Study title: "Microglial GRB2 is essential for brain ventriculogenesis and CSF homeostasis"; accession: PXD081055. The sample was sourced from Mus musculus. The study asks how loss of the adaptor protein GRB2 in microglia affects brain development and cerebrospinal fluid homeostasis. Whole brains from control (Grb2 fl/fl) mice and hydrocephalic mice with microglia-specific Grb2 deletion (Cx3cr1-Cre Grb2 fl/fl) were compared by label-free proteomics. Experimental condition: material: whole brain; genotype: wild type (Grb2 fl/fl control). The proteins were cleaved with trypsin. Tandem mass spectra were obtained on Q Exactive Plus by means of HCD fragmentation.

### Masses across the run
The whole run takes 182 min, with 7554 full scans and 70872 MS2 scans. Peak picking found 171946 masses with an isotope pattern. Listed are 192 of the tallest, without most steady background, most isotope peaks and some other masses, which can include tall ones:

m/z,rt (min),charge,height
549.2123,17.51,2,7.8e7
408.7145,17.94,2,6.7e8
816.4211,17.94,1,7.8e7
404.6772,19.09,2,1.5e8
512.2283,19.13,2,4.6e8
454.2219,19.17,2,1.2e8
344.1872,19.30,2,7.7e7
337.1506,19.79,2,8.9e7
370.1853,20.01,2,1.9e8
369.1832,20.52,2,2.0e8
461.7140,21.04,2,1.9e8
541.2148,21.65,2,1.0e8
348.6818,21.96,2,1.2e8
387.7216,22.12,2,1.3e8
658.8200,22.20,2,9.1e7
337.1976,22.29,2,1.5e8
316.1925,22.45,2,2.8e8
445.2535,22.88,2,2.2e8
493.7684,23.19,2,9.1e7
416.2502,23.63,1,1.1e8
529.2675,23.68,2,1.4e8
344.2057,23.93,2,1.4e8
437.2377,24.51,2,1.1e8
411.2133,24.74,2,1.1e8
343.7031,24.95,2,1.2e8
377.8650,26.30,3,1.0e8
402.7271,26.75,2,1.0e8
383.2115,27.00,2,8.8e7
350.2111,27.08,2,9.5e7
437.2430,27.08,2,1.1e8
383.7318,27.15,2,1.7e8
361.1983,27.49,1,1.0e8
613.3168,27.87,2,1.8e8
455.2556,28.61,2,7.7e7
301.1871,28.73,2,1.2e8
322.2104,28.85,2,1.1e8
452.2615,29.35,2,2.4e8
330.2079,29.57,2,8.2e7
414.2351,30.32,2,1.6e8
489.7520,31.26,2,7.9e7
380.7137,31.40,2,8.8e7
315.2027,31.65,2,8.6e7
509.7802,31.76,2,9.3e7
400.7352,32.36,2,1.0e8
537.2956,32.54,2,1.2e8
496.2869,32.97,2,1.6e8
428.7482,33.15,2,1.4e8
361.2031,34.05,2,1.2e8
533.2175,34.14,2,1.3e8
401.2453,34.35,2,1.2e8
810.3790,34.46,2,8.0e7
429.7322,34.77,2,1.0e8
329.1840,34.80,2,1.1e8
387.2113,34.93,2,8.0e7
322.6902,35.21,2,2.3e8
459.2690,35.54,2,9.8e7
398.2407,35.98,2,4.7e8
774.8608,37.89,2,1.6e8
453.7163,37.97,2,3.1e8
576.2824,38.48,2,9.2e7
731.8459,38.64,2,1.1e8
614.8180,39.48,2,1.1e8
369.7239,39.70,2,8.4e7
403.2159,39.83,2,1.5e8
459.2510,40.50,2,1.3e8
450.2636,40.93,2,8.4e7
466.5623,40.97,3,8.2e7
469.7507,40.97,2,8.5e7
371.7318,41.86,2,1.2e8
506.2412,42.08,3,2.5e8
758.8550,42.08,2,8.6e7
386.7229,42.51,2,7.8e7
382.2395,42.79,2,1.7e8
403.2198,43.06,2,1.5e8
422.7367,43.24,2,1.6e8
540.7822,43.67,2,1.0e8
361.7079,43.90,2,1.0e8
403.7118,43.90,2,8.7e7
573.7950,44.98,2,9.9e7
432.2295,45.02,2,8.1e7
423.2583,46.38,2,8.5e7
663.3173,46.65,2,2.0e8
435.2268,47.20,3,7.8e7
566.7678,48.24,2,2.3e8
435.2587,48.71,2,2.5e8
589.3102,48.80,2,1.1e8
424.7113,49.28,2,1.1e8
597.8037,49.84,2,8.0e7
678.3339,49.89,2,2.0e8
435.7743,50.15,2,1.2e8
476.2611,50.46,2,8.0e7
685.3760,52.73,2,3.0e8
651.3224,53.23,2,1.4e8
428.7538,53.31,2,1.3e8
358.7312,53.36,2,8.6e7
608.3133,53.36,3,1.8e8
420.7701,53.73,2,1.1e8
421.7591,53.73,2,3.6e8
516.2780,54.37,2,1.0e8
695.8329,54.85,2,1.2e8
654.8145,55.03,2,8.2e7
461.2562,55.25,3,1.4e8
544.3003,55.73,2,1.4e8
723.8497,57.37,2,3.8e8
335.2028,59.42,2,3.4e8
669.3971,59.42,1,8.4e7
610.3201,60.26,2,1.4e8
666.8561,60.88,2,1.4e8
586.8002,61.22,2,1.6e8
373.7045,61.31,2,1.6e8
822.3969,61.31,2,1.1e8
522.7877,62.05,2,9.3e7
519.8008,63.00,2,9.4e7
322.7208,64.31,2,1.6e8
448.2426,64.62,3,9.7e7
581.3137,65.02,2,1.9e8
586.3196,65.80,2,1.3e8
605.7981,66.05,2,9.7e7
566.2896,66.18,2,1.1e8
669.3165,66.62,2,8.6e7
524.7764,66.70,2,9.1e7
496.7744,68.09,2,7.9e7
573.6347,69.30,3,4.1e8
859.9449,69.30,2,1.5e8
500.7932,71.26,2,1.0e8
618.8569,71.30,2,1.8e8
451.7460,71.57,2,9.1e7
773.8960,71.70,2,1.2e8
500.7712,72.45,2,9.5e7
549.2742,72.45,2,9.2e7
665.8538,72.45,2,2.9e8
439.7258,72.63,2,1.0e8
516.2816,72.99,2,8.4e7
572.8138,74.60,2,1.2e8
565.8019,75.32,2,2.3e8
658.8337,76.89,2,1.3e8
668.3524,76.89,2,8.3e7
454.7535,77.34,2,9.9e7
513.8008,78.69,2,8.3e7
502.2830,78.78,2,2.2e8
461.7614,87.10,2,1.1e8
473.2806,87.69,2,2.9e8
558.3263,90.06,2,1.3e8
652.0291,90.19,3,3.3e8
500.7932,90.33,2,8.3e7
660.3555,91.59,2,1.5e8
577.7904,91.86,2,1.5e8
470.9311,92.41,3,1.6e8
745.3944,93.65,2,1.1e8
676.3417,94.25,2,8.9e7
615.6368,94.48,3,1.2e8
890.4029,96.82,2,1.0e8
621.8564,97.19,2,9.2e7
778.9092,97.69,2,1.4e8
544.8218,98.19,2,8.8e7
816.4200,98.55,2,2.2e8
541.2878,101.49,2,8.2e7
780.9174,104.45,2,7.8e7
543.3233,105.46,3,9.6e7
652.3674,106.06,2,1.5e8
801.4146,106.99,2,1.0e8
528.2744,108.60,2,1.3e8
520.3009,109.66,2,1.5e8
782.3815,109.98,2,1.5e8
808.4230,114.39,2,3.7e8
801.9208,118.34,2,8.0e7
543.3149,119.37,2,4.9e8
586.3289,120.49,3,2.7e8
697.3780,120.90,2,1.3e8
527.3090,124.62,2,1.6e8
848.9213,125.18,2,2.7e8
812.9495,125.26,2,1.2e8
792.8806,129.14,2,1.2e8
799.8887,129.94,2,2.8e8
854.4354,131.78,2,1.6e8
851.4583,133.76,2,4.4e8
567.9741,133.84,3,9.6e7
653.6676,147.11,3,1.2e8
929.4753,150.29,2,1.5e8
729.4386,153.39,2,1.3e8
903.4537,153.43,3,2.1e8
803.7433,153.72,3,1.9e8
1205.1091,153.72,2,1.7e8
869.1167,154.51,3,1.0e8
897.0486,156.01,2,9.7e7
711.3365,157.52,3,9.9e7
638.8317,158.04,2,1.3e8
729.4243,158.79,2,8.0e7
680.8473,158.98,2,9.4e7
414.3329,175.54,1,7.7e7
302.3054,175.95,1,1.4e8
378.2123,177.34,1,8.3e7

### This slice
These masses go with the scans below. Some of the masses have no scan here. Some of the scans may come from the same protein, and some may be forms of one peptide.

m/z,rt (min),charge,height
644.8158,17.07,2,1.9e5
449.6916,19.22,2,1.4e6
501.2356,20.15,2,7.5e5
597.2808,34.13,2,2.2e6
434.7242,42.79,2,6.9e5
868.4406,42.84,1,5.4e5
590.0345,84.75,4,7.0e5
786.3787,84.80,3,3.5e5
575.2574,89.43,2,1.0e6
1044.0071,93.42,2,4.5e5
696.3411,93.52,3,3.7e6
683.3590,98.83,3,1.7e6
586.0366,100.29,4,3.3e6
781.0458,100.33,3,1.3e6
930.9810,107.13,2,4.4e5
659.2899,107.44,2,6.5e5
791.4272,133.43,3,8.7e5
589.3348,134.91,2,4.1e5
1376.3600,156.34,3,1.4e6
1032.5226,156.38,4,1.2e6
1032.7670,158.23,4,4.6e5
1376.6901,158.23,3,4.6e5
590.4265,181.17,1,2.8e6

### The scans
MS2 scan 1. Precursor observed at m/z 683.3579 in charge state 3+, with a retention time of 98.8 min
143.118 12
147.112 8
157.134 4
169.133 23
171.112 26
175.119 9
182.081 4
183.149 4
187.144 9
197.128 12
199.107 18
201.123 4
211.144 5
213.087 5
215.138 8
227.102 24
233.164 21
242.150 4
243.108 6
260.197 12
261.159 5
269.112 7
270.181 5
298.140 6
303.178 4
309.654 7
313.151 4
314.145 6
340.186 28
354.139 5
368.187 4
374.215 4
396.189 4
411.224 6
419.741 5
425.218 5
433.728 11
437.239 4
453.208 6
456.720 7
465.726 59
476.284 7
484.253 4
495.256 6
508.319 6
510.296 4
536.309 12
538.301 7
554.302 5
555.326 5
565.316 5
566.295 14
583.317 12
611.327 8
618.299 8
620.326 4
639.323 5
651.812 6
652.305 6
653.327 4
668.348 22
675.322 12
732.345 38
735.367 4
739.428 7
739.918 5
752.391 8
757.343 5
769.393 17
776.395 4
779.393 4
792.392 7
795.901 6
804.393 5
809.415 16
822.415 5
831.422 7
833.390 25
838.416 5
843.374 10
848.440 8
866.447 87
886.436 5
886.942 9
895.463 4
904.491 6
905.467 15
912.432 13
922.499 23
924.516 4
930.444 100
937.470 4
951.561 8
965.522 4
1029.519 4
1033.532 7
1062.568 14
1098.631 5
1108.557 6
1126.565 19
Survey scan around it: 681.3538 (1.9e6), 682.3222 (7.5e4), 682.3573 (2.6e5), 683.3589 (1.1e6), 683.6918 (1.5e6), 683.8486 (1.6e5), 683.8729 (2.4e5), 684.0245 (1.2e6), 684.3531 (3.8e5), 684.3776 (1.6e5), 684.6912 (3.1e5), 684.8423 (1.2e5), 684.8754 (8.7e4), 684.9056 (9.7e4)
What each peak is: [(175.119, "y1+"), (303.178, "y3+"), (374.215, "y4+"), (618.299, "y6+"), (309.654, "y6++"), (675.322, "y7+"), (732.345, "y8+"), (833.390, "y9+"), (930.444, "y10+"), (465.726, "y10++"), (1029.519, "y11+"), (1126.565, "y12+"), (620.326, "y13++"), (171.112, "b2+"), (270.181, "b3+"), (583.317, "b7+"), (809.415, "b9+"), (922.499, "b10+"), (554.302, "y6-CH4SO+"), (668.348, "y8-CH4SO+"), (769.393, "y9-CH4SO+"), (866.447, "y10-CH4SO+"), (912.432, "y10-H2O+"), (433.728, "y10-CH4SO++"), (456.720, "y10-H2O++"), (1062.568, "y12-CH4SO+"), (1108.557, "y12-H2O+"), (611.327, "y13-H2O++"), (795.901, "y17-NH3++"), (495.256, "b6-NH3+"), (566.295, "b7-NH3+"), (792.392, "b9-NH3+"), (904.491, "b10-H2O+"), (905.467, "b10-NH3+"), (143.118, "a2+"), (555.326, "a7+"), (169.133, "int. PV-CO"), (183.149, "int. LP-CO"), (197.128, "int. PV"), (199.107, "int. PT"), (211.144, "int. LP"), (227.102, "int. PE"), (243.108, "int. NGA"), (298.140, "int. APE"), (313.151, "int. PTGG"), (314.145, "int. NGAA"), (340.186, "int. PEL"), (411.224, "int. APEL"), (437.239, "int. PELP"), (536.309, "int. PELPV")]
Peptide: GIVNGAAPELPVPTGGPM[+15.9949]AGAR
Estimated probability: 99%
Competing matches: none

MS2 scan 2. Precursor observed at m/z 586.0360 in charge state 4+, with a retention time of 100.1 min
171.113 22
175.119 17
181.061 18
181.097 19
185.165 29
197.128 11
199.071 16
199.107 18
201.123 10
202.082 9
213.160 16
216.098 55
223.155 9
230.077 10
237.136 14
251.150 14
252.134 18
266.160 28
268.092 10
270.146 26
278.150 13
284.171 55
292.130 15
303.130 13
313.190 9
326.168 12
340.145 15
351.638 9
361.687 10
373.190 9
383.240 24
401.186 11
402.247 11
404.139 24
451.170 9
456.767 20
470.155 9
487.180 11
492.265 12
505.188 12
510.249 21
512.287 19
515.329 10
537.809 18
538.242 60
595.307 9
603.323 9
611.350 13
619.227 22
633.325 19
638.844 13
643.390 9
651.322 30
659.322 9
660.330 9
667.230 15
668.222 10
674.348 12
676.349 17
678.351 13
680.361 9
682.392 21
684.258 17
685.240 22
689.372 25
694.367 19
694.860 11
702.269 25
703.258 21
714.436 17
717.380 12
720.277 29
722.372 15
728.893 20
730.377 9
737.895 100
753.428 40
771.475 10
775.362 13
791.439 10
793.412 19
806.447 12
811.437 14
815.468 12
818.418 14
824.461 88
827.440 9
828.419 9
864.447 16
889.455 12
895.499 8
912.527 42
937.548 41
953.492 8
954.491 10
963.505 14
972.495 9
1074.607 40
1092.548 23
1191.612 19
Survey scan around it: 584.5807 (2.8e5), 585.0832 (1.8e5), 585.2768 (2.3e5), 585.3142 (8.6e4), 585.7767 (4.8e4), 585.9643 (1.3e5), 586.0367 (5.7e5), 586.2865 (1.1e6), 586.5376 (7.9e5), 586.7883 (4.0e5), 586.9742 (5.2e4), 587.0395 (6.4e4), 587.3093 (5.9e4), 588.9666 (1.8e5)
What each peak is: [(284.171, "y2+"), (383.240, "y3+"), (512.287, "y4+"), (611.350, "y5+"), (682.392, "y6+"), (753.428, "y7+"), (824.461, "y8+"), (937.548, "y9+"), (313.190, "y9+++"), (1074.607, "y10+"), (537.809, "y10++"), (603.323, "y11++"), (638.844, "y12++"), (689.372, "y13++"), (737.895, "y14++"), (492.265, "y14+++"), (811.437, "y15++"), (651.322, "y18+++"), (216.098, "b2+"), (303.130, "b3+"), (619.227, "b6+"), (720.277, "b7+"), (266.160, "y2-H2O+"), (806.447, "y8-H2O+"), (680.361, "y13-H2O++"), (728.893, "y14-H2O++"), (199.071, "b2-NH3+"), (487.180, "b5-NH3+"), (702.269, "b7-H2O+"), (703.258, "b7-NH3+"), (171.113, "int. AV"), (181.097, "int. PT-H2O"), (199.107, "int. PT"), (202.082, "int. SN"), (223.155, "int. HI-CO"), (230.077, "int. ND"), (237.136, "int. VH"), (251.150, "int. HI"), (252.134, "int. PTA-H2O"), (270.146, "int. PTA"), (340.145, "int. AMH"), (401.186, "int. PTAM"), (404.139, "int. SSND"), (538.242, "int. PTAMH")]
Peptide: SQSSNDTFPTAMHIAAAVEVHK
Estimated probability: 98%
Competing matches: none

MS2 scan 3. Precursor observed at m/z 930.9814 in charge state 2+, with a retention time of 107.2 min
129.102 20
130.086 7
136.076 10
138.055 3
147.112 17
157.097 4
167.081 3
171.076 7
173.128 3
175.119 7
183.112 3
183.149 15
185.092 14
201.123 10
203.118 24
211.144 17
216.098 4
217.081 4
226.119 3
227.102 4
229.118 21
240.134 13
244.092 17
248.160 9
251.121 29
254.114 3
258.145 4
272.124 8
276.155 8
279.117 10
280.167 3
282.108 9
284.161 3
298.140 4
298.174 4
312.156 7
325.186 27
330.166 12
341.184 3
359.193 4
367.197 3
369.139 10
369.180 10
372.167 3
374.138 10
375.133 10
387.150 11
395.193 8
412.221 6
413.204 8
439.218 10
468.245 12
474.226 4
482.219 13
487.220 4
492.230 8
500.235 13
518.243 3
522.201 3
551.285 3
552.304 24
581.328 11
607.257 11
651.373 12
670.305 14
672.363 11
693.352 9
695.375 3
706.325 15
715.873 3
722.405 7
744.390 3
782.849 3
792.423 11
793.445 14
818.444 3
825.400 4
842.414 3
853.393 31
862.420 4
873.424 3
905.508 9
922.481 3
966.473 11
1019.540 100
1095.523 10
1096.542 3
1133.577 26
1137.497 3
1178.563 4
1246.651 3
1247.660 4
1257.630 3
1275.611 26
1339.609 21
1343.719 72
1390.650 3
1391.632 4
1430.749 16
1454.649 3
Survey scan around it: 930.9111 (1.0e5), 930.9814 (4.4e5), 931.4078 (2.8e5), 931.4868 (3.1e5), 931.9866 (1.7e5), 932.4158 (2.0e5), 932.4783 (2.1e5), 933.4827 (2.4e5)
What each peak is: [(147.112, "y1+"), (276.155, "y2+"), (439.218, "y3+"), (552.304, "y4+"), (651.373, "y5+"), (722.405, "y6+"), (793.445, "y7+"), (922.481, "y8+"), (1019.540, "y9+"), (1133.577, "y10+"), (1343.719, "y12+"), (672.363, "y12++"), (1430.749, "y13+"), (715.873, "y13++"), (229.118, "b2+"), (330.166, "b3+"), (518.243, "b5+"), (129.102, "y1-H2O+"), (130.086, "y1-NH3+"), (258.145, "y2-H2O+"), (312.156, "b3-H2O+"), (413.204, "b4-H2O+"), (500.235, "b5-H2O+"), (825.400, "b8-NH3+"), (201.123, "a2+"), (157.097, "int. SP-CO"), (167.081, "int. SP-H2O"), (183.149, "int. PL-CO"), (185.092, "int. SP"), (211.144, "int. PL"), (217.081, "int. DT"), (227.102, "int. PE"), (254.114, "int. EAA-H2O"), (272.124, "int. EAA"), (280.167, "int. SPL-H2O"), (298.140, "int. PEA"), (298.174, "int. SPL"), (325.186, "int. PLN"), (412.221, "int. SPLN"), (468.245, "int. PEAAV"), (551.285, "int. PLNPE"), (581.328, "int. PEAAVL"), (136.076, "imm. Y")]
Peptide: IDTTSPLNPEAAVLYEK
Estimated probability: 99%
Competing matches: none

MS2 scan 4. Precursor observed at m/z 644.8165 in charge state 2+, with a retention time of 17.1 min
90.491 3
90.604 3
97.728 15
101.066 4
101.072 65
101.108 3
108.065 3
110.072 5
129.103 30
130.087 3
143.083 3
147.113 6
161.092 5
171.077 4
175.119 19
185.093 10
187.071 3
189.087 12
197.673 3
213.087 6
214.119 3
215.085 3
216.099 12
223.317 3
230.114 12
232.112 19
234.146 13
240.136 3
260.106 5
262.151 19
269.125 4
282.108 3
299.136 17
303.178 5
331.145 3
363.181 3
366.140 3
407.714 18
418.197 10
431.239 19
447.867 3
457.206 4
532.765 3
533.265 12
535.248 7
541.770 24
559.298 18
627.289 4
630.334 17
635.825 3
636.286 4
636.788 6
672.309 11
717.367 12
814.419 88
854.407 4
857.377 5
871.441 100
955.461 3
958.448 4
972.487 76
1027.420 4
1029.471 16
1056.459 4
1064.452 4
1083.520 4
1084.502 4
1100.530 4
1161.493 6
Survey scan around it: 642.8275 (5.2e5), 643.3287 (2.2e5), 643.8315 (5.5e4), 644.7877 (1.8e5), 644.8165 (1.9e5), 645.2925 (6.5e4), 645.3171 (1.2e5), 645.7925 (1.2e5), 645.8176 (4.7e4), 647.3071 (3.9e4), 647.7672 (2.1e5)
What each peak is: [(175.119, "y1+"), (303.178, "y2+"), (431.239, "y3+"), (559.298, "y4+"), (630.334, "y5+"), (717.367, "y6+"), (814.419, "y7+"), (407.714, "y7++"), (871.441, "y8+"), (972.487, "y9+"), (189.087, "b2+"), (418.197, "b4+"), (854.407, "y8-NH3+"), (955.461, "y9-NH3+"), (1083.520, "y10-NH3+"), (541.770, "y10-H2O++"), (171.077, "b2-H2O+"), (299.136, "b3-H2O+"), (457.206, "b5-H2O+"), (161.092, "a2+"), (185.093, "int. PS"), (216.099, "int. SQ"), (230.114, "int. QT"), (101.072, "imm. Q")]
Peptide: TSQTGPSAQQQR
Estimated probability: 99%
Competing matches: none

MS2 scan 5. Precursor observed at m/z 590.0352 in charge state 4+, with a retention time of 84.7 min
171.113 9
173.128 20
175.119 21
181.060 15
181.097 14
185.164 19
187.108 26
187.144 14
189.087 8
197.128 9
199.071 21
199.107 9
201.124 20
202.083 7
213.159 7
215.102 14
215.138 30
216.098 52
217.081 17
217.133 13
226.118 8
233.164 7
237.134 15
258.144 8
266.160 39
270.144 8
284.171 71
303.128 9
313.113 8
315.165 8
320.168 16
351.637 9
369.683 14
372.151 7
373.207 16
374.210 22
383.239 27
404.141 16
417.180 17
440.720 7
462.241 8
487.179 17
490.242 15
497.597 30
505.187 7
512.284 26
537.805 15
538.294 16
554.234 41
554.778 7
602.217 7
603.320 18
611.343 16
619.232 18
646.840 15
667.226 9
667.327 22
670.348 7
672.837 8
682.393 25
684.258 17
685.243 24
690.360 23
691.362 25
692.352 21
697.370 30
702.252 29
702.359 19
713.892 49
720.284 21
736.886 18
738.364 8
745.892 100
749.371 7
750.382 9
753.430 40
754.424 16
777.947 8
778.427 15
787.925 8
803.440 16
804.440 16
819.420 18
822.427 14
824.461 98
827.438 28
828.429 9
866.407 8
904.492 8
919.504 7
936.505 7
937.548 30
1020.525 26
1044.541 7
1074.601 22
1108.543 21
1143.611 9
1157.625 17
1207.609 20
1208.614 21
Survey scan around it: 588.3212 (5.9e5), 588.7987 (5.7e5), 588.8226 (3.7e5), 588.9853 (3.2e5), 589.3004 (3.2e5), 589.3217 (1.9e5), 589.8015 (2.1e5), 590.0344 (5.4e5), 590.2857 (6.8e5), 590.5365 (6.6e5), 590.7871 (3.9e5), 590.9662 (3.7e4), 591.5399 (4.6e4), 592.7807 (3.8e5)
Compared with scan 2, the neutral mass is about 16.00 Da heavier. The peaks in common include scan 2's y4+, y5+, y6+, y7+, y8+, y9+, y10+ and y10++. Shifted by that mass, divided by the ion's charge: that scan's y12++ to 646.840, y13++ to 697.370, y14++ to 745.892, y14+++ to 497.597, y15++ to 819.420.
What each peak is: [(284.171, "y2+"), (383.239, "y3+"), (512.284, "y4+"), (611.343, "y5+"), (682.393, "y6+"), (753.430, "y7+"), (824.461, "y8+"), (937.548, "y9+"), (1074.601, "y10+"), (537.805, "y10++"), (646.840, "y12++"), (697.370, "y13++"), (745.892, "y14++"), (497.597, "y14+++"), (819.420, "y15++"), (216.098, "b2+"), (303.128, "b3+"), (619.232, "b6+"), (720.284, "b7+"), (266.160, "y2-H2O+"), (713.892, "y14-CH4SO++"), (736.886, "y14-H2O++"), (199.071, "b2-NH3+"), (372.151, "b4-H2O+"), (487.179, "b5-NH3+"), (270.144, "int. PTA"), (404.141, "int. SSND"), (417.180, "int. PTAM[+15.9949]"), (667.327, "int. PTAM[+15.9949]HI")]
Peptide: SQSSNDTFPTAM[+15.9949]HIAAAVEVHK
Estimated probability: 99%
Competing matches: none

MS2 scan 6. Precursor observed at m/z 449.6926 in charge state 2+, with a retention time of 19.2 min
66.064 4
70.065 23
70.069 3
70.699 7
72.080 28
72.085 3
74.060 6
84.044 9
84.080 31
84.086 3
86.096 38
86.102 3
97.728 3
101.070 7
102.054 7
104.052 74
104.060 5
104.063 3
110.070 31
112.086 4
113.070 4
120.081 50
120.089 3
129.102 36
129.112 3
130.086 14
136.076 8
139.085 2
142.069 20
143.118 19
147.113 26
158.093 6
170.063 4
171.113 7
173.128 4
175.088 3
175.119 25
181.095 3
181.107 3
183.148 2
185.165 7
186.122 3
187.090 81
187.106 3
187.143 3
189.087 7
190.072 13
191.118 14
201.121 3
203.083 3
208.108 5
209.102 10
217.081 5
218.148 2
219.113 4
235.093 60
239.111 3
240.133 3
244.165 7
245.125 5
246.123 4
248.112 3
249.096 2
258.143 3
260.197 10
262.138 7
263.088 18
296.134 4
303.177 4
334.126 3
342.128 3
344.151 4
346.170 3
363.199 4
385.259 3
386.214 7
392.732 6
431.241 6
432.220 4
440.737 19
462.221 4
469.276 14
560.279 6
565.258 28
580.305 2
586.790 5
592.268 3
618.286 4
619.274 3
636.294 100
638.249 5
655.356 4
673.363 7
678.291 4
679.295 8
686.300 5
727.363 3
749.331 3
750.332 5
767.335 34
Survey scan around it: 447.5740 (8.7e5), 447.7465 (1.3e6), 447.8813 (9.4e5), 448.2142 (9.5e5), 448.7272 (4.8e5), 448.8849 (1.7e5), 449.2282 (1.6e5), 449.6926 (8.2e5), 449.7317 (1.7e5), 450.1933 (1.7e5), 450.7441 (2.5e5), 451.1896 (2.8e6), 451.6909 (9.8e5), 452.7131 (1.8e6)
What each peak is: [(175.119, "y1+"), (363.199, "y3+"), (565.258, "y5+"), (636.294, "y6+"), (767.335, "y7+"), (263.088, "b2+"), (334.126, "b3+"), (158.093, "y1-NH3+"), (245.125, "y2-NH3+"), (346.170, "y3-NH3+"), (432.220, "y4-H2O+"), (618.286, "y6-H2O+"), (619.274, "y6-NH3+"), (749.331, "y7-H2O+"), (235.093, "a2+"), (74.060, "imm. T"), (104.052, "imm. M"), (112.086, "imm. R-NH3")]
Peptide: MMADSTSR
Estimated probability: 98%
Competing matches: none

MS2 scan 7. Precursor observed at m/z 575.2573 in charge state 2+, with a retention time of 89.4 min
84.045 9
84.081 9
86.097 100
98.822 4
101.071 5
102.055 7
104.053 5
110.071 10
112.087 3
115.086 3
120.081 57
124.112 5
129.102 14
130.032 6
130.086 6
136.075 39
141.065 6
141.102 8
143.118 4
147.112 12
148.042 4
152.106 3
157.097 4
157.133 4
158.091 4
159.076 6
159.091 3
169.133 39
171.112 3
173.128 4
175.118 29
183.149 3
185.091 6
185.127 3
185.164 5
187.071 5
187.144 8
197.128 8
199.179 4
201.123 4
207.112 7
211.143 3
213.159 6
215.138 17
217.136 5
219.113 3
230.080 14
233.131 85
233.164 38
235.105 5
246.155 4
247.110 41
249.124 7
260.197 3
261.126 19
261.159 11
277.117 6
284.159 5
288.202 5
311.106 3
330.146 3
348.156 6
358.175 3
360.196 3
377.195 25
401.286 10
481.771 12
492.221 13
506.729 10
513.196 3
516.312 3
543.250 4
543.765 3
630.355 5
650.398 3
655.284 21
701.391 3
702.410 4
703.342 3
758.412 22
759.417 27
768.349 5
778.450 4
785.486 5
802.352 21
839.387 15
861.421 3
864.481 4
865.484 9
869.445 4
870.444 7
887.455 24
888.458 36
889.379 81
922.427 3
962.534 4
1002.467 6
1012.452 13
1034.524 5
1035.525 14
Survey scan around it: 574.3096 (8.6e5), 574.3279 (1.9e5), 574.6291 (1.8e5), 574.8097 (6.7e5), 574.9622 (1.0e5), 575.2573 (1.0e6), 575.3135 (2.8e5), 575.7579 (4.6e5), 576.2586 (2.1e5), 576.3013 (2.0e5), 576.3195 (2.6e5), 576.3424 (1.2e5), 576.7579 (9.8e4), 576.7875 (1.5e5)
What each peak is: [(175.118, "y1+"), (246.155, "y2+"), (377.195, "y3+"), (492.221, "y4+"), (655.284, "y5+"), (802.352, "y6+"), (889.379, "y7+"), (1002.467, "y8+"), (261.126, "b2+"), (348.156, "b3+"), (158.091, "y1-NH3+"), (197.128, "b2-CH4SO+"), (284.159, "b3-CH4SO+"), (330.146, "b3-H2O+"), (233.131, "a2+"), (173.128, "int. IS-CO"), (201.123, "int. IS"), (207.112, "int. SF-CO"), (235.105, "int. SF"), (513.196, "int. SFYD"), (86.097, "imm. L/I"), (104.053, "imm. M"), (112.087, "imm. R-NH3"), (120.081, "imm. F"), (136.075, "imm. Y")]
Peptide: M[+15.9949]ISFYDMAR
Estimated probability: 99%
Competing matches: none

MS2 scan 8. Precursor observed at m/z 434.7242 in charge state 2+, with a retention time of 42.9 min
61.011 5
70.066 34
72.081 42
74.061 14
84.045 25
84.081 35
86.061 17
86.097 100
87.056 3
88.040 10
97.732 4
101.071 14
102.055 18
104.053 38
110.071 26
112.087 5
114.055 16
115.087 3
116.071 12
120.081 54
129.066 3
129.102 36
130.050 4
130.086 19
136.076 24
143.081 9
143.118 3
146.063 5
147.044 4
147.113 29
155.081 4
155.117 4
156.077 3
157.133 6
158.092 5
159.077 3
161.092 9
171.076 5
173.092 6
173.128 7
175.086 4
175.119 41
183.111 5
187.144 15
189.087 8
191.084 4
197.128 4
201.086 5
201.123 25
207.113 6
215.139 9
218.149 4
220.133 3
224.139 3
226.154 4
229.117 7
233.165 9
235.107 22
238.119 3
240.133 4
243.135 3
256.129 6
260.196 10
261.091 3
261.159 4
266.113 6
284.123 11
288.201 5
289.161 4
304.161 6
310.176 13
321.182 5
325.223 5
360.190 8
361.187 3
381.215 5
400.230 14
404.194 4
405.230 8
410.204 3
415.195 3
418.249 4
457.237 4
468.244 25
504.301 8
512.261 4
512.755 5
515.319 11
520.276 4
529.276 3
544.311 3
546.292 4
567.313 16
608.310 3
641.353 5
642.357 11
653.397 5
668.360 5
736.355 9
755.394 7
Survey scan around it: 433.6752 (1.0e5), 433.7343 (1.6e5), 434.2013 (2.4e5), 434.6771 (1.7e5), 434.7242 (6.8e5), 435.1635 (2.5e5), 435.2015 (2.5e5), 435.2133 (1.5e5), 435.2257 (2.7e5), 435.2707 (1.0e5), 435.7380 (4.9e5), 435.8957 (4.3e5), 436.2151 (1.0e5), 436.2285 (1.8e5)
What each peak is: [(147.113, "y1+"), (310.176, "y2+"), (381.215, "y3+"), (468.244, "y4+"), (567.313, "y5+"), (668.360, "y6+"), (755.394, "y7+"), (114.055, "b1+"), (201.086, "b2+"), (129.102, "y1-H2O+"), (130.086, "y1-NH3+"), (284.123, "b3-H2O+"), (86.061, "a1+"), (173.092, "a2+"), (72.081, "imm. V"), (74.061, "imm. T"), (84.081, "imm. K-NH3"), (136.076, "imm. Y")]
Peptide: [+42.0106]-ASTVSAYK
Estimated probability: 99%
Competing matches: none

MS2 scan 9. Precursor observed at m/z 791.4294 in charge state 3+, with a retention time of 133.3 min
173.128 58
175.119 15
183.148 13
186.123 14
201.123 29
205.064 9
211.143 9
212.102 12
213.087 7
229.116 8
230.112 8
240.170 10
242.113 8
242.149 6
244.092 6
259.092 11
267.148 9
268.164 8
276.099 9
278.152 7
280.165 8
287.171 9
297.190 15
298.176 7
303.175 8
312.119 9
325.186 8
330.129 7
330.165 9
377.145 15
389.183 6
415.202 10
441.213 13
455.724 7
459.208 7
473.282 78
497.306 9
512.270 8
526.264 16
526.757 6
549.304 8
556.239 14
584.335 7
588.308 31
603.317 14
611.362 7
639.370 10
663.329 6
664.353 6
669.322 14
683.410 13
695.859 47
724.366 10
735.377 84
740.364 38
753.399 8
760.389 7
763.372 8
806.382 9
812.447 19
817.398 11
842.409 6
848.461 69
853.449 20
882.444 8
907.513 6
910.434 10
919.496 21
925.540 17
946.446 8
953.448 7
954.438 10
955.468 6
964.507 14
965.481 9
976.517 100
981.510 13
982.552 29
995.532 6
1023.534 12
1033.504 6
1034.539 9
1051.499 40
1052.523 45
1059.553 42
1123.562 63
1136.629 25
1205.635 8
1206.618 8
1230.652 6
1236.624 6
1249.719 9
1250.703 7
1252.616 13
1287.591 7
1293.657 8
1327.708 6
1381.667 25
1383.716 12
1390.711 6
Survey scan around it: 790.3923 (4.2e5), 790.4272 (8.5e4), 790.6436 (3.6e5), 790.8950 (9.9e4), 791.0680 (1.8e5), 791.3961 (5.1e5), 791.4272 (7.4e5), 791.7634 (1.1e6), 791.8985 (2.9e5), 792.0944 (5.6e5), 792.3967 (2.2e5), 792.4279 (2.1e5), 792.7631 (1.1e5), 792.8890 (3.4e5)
What each peak is: [(175.119, "y1+"), (303.175, "y2+"), (473.282, "y4+"), (588.308, "y5+"), (735.377, "y6+"), (848.461, "y7+"), (919.496, "y8+"), (976.517, "y9+"), (1123.562, "y10+"), (1236.624, "y11+"), (1293.657, "y12+"), (1390.711, "y13+"), (695.859, "y13++"), (724.366, "y14++"), (287.171, "b3+"), (497.306, "b5+"), (584.335, "b6+"), (683.410, "b7+"), (812.447, "b8+"), (925.540, "b9+"), (982.552, "b10+"), (1136.629, "b12+"), (1249.719, "b13+"), (1059.553, "y10-CH4SO+"), (1034.539, "y20-H2O++"), (907.513, "b9-H2O+"), (173.128, "int. LS-CO"), (183.148, "int. PL-CO"), (186.123, "int. GK"), (201.123, "int. LS"), (205.064, "int. M[+15.9949]G"), (211.143, "int. PL"), (212.102, "int. GPG"), (229.116, "int. VE"), (242.149, "int. IQ"), (268.164, "int. LGP"), (276.099, "int. M[+15.9949]GA"), (280.165, "int. PLS-H2O"), (298.176, "int. PLS"), (325.186, "int. LGPG"), (389.183, "int. IM[+15.9949]GA"), (415.202, "int. PGIM[+15.9949]"), (639.370, "int. PLSVEL")]
Peptide: TGKPLSVELGPGIM[+15.9949]GAIFDGIQR
Estimated probability: 99%
Competing matches: none

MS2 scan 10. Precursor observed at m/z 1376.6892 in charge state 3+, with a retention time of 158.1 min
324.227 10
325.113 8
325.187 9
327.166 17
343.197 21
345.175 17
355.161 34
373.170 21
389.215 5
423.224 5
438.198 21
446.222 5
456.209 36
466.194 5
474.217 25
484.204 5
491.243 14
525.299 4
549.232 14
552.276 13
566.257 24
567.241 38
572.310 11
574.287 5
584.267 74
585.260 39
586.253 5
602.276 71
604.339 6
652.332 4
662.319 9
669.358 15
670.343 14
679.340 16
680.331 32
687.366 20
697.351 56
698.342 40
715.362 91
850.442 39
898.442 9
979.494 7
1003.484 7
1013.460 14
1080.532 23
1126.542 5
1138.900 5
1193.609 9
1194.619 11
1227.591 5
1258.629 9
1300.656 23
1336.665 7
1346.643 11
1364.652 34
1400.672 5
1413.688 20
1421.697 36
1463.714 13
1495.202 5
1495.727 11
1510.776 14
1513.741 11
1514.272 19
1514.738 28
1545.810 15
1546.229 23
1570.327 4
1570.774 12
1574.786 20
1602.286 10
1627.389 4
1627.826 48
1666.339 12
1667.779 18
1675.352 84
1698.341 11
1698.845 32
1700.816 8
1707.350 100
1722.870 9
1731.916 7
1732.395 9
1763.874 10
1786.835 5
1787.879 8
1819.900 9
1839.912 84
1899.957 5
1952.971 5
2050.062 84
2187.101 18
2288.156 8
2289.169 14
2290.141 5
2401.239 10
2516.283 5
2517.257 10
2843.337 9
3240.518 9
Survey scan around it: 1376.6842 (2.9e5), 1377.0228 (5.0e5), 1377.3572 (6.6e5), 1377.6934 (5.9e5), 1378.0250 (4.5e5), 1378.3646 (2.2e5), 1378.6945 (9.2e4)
What each peak is: [(389.215, "y3+"), (552.276, "y4+"), (850.442, "y7+"), (979.494, "y8+"), (1080.532, "y9+"), (1193.609, "y10+"), (1413.688, "y12+"), (1514.738, "y13+"), (1627.826, "y14+"), (1839.912, "y16+"), (1952.971, "y17+"), (2050.062, "y18+"), (2187.101, "y19+"), (2288.156, "y20+"), (2401.239, "y21+"), (2516.283, "y22+"), (1258.629, "y22++"), (1421.697, "y25++"), (1495.202, "y26++"), (1602.286, "y28++"), (1707.350, "y30++"), (1763.874, "y31++"), (373.170, "b4+"), (474.217, "b5+"), (602.276, "b6+"), (715.362, "b7+"), (2289.169, "b21+"), (1364.652, "y24-NH3++"), (1675.352, "y30-CH4SO++"), (1698.341, "y30-H2O++"), (1698.845, "y30-NH3++"), (355.161, "b4-H2O+"), (456.209, "b5-H2O+"), (584.267, "b6-H2O+"), (585.260, "b6-NH3+"), (697.351, "b7-H2O+"), (698.342, "b7-NH3+"), (345.175, "a4+"), (446.222, "a5+"), (574.287, "a6+"), (687.366, "a7+"), (324.227, "int. IPI"), (325.187, "int. ITQ-H2O"), (343.197, "int. ITQ"), (423.224, "int. PIPD"), (572.310, "int. PILTM[+15.9949]"), (669.358, "int. PILTM[+15.9949]P"), (1194.619, "y10+ 13C")]
Peptide: N[+0.9840]GSITQIPILTM[+15.9949]PNDDITHPIPDLTGYITEGQIYVDR
Estimated probability: 99%
Competing matches: none

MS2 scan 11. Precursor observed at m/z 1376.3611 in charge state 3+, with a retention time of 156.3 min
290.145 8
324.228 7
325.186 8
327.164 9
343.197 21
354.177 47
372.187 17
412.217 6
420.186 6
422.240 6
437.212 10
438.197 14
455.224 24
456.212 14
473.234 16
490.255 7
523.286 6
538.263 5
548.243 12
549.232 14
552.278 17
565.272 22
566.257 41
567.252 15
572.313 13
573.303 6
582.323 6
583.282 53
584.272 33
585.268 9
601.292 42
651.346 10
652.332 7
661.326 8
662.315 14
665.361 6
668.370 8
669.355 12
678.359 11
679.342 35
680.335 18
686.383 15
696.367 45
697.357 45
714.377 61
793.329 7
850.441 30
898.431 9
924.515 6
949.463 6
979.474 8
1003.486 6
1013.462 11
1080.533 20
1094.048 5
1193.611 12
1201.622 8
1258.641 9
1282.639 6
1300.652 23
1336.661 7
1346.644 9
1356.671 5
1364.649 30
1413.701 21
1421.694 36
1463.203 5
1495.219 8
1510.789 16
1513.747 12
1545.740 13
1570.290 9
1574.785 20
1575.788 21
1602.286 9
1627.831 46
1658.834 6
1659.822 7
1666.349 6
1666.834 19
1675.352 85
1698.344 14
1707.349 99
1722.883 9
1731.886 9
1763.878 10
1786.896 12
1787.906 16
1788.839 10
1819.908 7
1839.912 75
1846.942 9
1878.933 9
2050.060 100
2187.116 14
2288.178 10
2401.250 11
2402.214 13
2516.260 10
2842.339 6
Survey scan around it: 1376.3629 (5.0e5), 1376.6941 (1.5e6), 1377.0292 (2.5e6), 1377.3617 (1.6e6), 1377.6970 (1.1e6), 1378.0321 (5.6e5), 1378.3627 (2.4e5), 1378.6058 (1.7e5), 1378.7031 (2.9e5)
Relative to scan 10, the neutral mass is about 0.98 Da lighter. Shared peaks include that scan's y21+, y22+, y22++, y25++, y26++, y28++, y30++ and y31++. Shifted by that mass: that scan's b4+ to 372.187, b5+ to 473.234, b6+ to 601.292, b7+ to 714.377, b21+ to 2288.178.
What each peak is: [(290.145, "y2+"), (552.278, "y4+"), (665.361, "y5+"), (850.441, "y7+"), (979.474, "y8+"), (490.255, "y8++"), (1080.533, "y9+"), (1193.611, "y10+"), (1356.671, "y11+"), (1413.701, "y12+"), (1627.831, "y14+"), (2050.060, "y18+"), (2187.116, "y19+"), (1094.048, "y19++"), (2401.250, "y21+"), (2516.260, "y22+"), (1258.641, "y22++"), (2842.339, "y25+"), (1421.694, "y25++"), (1495.219, "y26++"), (1545.740, "y27++"), (1602.286, "y28++"), (1658.834, "y29++"), (1707.349, "y30++"), (1763.878, "y31++"), (372.187, "b4+"), (473.234, "b5+"), (601.292, "b6+"), (714.377, "b7+"), (924.515, "b9+"), (1839.912, "b17+"), (2288.178, "b21+"), (1574.785, "b29++"), (1731.886, "b32++"), (1364.649, "y24-NH3++"), (1513.747, "y27-CH4SO++"), (1570.290, "y28-CH4SO++"), (1675.352, "y30-CH4SO++"), (1698.344, "y30-H2O++"), (354.177, "b4-H2O+"), (455.224, "b5-H2O+"), (456.212, "b5-NH3+"), (583.282, "b6-H2O+"), (584.272, "b6-NH3+"), (696.367, "b7-H2O+"), (697.357, "b7-NH3+"), (1722.883, "b32-H2O++"), (573.303, "a6+"), (686.383, "a7+"), (324.228, "int. IPI"), (325.186, "int. ITQ-H2O"), (343.197, "int. ITQ"), (572.313, "int. PILTM[+15.9949]")]
Peptide: NGSITQIPILTM[+15.9949]PNDDITHPIPDLTGYITEGQIYVDR
Estimated probability: 99%
Competing matches: none

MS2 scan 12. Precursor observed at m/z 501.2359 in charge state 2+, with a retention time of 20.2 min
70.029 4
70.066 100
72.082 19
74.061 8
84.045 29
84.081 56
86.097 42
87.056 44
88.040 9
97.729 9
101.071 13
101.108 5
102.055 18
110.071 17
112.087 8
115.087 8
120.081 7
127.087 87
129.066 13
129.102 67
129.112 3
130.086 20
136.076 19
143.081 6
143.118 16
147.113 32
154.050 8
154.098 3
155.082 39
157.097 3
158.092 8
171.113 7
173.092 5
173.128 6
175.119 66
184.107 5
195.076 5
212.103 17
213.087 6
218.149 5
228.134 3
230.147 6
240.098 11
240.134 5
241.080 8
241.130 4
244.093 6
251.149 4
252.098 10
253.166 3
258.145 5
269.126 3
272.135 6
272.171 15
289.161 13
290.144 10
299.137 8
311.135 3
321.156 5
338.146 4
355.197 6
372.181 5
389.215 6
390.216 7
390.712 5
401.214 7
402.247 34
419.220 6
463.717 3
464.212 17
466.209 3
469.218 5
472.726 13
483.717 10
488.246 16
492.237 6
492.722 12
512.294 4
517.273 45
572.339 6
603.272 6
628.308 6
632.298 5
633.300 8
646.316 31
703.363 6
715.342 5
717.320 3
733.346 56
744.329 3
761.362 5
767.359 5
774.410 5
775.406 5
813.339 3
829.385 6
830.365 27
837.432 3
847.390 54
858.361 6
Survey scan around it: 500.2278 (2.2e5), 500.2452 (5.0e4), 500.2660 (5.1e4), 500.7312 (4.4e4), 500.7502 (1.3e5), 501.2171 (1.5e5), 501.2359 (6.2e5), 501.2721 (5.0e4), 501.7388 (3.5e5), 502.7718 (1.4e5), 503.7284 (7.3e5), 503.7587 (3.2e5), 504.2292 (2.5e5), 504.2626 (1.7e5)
What each peak is: [(175.119, "y1+"), (289.161, "y2+"), (402.247, "y3+"), (517.273, "y4+"), (646.316, "y5+"), (733.346, "y6+"), (847.390, "y7+"), (472.726, "y8++"), (155.082, "b2+"), (269.126, "b3+"), (158.092, "y1-NH3+"), (272.135, "y2-NH3+"), (628.308, "y5-H2O+"), (715.342, "y6-H2O+"), (829.385, "y7-H2O+"), (830.365, "y7-NH3+"), (463.717, "y8-H2O++"), (464.212, "y8-NH3++"), (252.098, "b3-NH3+"), (338.146, "b4-H2O+"), (127.087, "a2+"), (241.130, "a3+"), (492.722, "prec-NH3++"), (184.107, "int. PN-CO"), (212.103, "int. PN"), (228.134, "int. LN"), (299.137, "int. PNS"), (70.066, "imm. P"), (84.045, "imm. E-H2O"), (86.097, "imm. L/I"), (87.056, "imm. N"), (88.040, "imm. D"), (102.055, "imm. E"), (112.087, "imm. R-NH3"), (129.112, "imm. R")]
Peptide: GPNSEDLNR
Estimated probability: 99%
Competing matches: none

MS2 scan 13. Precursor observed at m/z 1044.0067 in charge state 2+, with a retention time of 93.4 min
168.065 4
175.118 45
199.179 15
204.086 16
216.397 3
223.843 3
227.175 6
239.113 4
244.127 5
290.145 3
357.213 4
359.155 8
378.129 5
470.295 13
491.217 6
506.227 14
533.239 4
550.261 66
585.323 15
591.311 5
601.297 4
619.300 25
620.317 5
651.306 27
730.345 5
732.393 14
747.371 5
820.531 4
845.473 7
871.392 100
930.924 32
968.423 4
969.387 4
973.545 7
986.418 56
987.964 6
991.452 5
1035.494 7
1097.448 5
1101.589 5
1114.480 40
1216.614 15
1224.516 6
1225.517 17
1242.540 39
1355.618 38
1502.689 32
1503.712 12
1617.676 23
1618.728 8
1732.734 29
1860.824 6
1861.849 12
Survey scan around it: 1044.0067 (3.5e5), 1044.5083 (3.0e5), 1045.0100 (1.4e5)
What each peak is: [(175.118, "y1+"), (290.145, "y2+"), (550.261, "y4+"), (651.306, "y5+"), (871.392, "y7+"), (986.418, "y8+"), (1114.480, "y9+"), (1242.540, "y10+"), (1355.618, "y11+"), (1502.689, "y12+"), (1732.734, "y14+"), (1860.824, "y15+"), (930.924, "y15++"), (227.175, "b2+"), (470.295, "b4+"), (585.323, "b5+"), (732.393, "b6+"), (845.473, "b7+"), (1101.589, "b9+"), (1216.614, "b10+"), (533.239, "y4-NH3+"), (969.387, "y8-NH3+"), (1097.448, "y9-NH3+"), (1224.516, "y10-H2O+"), (1225.517, "y10-NH3+"), (199.179, "a2+"), (1035.494, "prec-NH3++"), (244.127, "int. KD"), (357.213, "int. IKD"), (359.155, "int. KDD"), (378.129, "int. DDF"), (506.227, "int. KDDF")]
Peptide: LIKDDFLQQN[+0.9840]GYTPYDR
Estimated probability: 99%
Competing matches: none

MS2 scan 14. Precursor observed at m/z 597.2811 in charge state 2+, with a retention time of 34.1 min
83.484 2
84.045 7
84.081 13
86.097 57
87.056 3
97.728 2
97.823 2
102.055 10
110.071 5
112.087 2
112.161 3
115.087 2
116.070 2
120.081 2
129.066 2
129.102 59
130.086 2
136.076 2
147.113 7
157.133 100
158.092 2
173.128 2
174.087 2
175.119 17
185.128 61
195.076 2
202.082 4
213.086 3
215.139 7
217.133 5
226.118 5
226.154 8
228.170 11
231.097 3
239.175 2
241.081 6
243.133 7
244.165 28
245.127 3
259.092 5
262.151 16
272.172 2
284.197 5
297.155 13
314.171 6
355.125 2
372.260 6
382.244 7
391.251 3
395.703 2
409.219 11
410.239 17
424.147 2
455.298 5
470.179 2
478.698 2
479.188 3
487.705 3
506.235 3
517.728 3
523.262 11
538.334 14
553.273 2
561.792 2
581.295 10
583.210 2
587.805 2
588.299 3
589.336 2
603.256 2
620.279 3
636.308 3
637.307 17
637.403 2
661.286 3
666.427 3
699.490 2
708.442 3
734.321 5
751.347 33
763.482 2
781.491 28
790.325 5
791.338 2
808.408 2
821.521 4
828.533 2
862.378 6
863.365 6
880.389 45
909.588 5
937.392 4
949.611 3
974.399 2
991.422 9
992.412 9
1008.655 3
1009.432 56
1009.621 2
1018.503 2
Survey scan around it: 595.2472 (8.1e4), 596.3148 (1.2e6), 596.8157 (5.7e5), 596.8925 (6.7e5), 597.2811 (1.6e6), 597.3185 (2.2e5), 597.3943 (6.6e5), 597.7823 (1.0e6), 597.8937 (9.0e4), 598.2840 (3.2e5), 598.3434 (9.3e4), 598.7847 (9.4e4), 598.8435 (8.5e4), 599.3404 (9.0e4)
What each peak is: [(175.119, "y1+"), (262.151, "y2+"), (409.219, "y3+"), (523.262, "y4+"), (637.307, "y5+"), (751.347, "y6+"), (880.389, "y7+"), (1009.432, "y8+"), (185.128, "b2+"), (314.171, "b3+"), (158.092, "y1-NH3+"), (245.127, "y2-NH3+"), (506.235, "y4-NH3+"), (620.279, "y5-NH3+"), (734.321, "y6-NH3+"), (862.378, "y7-H2O+"), (863.365, "y7-NH3+"), (991.422, "y8-H2O+"), (992.412, "y8-NH3+"), (157.133, "a2+"), (215.139, "int. LE-CO"), (231.097, "int. EE-CO"), (241.081, "int. EE-H2O"), (243.133, "int. LE"), (259.092, "int. EE"), (84.045, "imm. E-H2O"), (86.097, "imm. L/I"), (87.056, "imm. N"), (102.055, "imm. E"), (112.087, "imm. R-NH3"), (120.081, "imm. F")]
Peptide: ALEENNNFSR
Estimated probability: 99%
Competing matches: none

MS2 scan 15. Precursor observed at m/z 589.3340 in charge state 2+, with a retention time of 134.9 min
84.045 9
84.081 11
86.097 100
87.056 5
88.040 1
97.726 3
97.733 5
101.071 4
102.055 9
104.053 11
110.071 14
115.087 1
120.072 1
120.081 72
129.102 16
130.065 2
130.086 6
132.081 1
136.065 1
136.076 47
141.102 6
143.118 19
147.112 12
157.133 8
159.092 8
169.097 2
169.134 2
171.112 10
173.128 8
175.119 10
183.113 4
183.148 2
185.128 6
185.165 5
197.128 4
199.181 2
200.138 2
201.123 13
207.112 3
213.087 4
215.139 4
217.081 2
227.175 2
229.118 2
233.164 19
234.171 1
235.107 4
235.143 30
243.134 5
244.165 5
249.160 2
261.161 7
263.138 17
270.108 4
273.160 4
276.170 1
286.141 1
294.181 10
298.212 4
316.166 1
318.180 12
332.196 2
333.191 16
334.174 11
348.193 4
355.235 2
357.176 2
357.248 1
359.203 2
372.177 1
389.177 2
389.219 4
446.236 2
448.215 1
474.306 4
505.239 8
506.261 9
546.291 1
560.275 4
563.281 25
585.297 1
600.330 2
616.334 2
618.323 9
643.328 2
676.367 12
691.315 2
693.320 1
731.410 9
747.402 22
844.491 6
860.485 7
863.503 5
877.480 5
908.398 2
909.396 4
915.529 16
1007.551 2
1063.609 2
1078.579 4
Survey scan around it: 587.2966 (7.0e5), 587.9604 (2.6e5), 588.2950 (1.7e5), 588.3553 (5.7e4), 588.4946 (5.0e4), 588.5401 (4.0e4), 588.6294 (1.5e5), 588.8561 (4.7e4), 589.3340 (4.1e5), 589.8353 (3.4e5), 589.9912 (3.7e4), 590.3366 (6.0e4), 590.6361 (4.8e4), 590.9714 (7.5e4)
What each peak is: [(147.112, "y1+"), (333.191, "y2+"), (448.215, "y3+"), (505.239, "y4+"), (618.323, "y5+"), (731.410, "y6+"), (844.491, "y7+"), (915.529, "y8+"), (263.138, "b2+"), (334.174, "b3+"), (129.102, "y1-H2O+"), (130.086, "y1-NH3+"), (316.166, "b3-H2O+"), (235.143, "a2+"), (286.141, "int. LGD"), (298.212, "int. ALL"), (348.193, "int. YAL"), (84.081, "imm. K-NH3"), (86.097, "imm. L/I"), (88.040, "imm. D"), (136.076, "imm. Y"), (159.092, "imm. W")]
Peptide: VYALLLGDWK
Estimated probability: 99%
Competing matches: none

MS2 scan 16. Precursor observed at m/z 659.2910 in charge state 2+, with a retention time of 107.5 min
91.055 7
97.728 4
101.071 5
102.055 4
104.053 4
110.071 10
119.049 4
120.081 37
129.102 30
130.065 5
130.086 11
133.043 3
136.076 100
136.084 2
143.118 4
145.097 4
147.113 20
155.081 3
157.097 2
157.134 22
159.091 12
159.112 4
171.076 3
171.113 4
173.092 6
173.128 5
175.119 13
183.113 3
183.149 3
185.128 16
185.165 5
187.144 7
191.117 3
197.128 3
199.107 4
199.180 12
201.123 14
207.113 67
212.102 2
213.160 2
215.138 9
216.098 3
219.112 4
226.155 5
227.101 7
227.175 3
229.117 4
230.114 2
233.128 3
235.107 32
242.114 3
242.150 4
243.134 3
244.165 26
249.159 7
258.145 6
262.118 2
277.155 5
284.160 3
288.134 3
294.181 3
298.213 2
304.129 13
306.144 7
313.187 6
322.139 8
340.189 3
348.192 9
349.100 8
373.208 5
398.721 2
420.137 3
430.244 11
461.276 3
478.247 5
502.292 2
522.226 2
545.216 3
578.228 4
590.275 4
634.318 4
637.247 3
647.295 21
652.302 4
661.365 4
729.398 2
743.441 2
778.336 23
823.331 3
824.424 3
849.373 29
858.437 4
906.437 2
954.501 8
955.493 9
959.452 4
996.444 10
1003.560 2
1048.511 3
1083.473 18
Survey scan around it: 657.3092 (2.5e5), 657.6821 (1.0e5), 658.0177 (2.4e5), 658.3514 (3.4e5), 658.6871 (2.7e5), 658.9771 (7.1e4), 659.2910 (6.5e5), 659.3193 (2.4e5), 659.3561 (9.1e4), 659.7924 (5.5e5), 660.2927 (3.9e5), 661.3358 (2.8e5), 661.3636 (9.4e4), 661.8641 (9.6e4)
What each peak is: [(147.113, "y1+"), (244.165, "y2+"), (430.244, "y3+"), (590.275, "y4+"), (647.295, "y5+"), (778.336, "y6+"), (849.373, "y7+"), (996.444, "y8+"), (1083.473, "y9+"), (235.107, "b2+"), (322.139, "b3+"), (129.102, "y1-H2O+"), (130.086, "y1-NH3+"), (226.155, "y2-H2O+"), (304.129, "b3-H2O+"), (207.113, "a2+"), (191.117, "int. FA-CO"), (219.112, "int. FA"), (288.134, "int. SFA-H2O"), (306.144, "int. SFA"), (349.100, "int. MGC[+57.0215]"), (420.137, "int. AMGC[+57.0215]"), (104.053, "imm. M"), (120.081, "imm. F"), (133.043, "imm. C(cam)"), (136.076, "imm. Y"), (159.091, "imm. W")]
Peptide: AYSFAMGC[+57.0215]WPK
Estimated probability: 99%
Competing matches: none

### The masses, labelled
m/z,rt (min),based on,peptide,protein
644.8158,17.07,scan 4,TSQTGPSAQQQR,Ss18l1
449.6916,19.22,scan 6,MMADSTSR,Atp6v1a
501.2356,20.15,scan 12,GPNSEDLNR,Trappc10
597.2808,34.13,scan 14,ALEENNNFSR,Stmn3
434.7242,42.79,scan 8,[+42.0106]-ASTVSAYK,Stmn3
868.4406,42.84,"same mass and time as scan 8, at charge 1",[+42.0106]-ASTVSAYK,Stmn3
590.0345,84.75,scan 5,SQSSNDTFPTAM[+15.9949]HIAAAVEVHK,Fh
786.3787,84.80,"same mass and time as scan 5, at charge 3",SQSSNDTFPTAM[+15.9949]HIAAAVEVHK,Fh
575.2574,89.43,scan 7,M[+15.9949]ISFYDMAR,Atp6v1a
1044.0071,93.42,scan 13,LIKDDFLQQN[+0.9840]GYTPYDR,Atp6v1a
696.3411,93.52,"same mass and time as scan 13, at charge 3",LIKDDFLQQN[+0.9840]GYTPYDR,Atp6v1a
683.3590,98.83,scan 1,GIVNGAAPELPVPTGGPM[+15.9949]AGAR,Atp6v1b2
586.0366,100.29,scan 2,SQSSNDTFPTAMHIAAAVEVHK,Fh
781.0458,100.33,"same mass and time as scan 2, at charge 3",SQSSNDTFPTAMHIAAAVEVHK,Fh
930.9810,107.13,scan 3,IDTTSPLNPEAAVLYEK,Aktip
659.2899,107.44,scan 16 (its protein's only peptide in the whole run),AYSFAMGC[+57.0215]WPK,Eri3 (rests on one peptide)
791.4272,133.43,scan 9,TGKPLSVELGPGIM[+15.9949]GAIFDGIQR,Atp6v1a
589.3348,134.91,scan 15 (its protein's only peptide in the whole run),VYALLLGDWK,Fam120b (rests on one peptide)
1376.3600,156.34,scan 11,NGSITQIPILTM[+15.9949]PNDDITHPIPDLTGYITEGQIYVDR,Atp6v1b2
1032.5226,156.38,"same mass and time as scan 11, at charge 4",NGSITQIPILTM[+15.9949]PNDDITHPIPDLTGYITEGQIYVDR,Atp6v1b2
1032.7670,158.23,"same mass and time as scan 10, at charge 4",N[+0.9840]GSITQIPILTM[+15.9949]PNDDITHPIPDLTGYITEGQIYVDR,Atp6v1b2
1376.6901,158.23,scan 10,N[+0.9840]GSITQIPILTM[+15.9949]PNDDITHPIPDLTGYITEGQIYVDR,Atp6v1b2
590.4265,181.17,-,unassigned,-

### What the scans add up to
- Scans 1, 10 and 11: 2 peptides of V-type proton ATPase subunit B, brain isoform (Atp6v1b2, P62814). These scans cover residues 8-29 and 345-381 of its 511 residues.
- Scans 6, 7, 9 and 13: 4 peptides of V-type proton ATPase catalytic subunit A (Atp6v1a, P50516). These scans cover residues 82-104, 346-353, 514-530 and 544-552 of its 617 residues.
- Scans 8 and 14: 2 peptides of Stathmin-3 (Stmn3, O70166). These scans cover residues 2-9 and 121-130 of its 180 residues.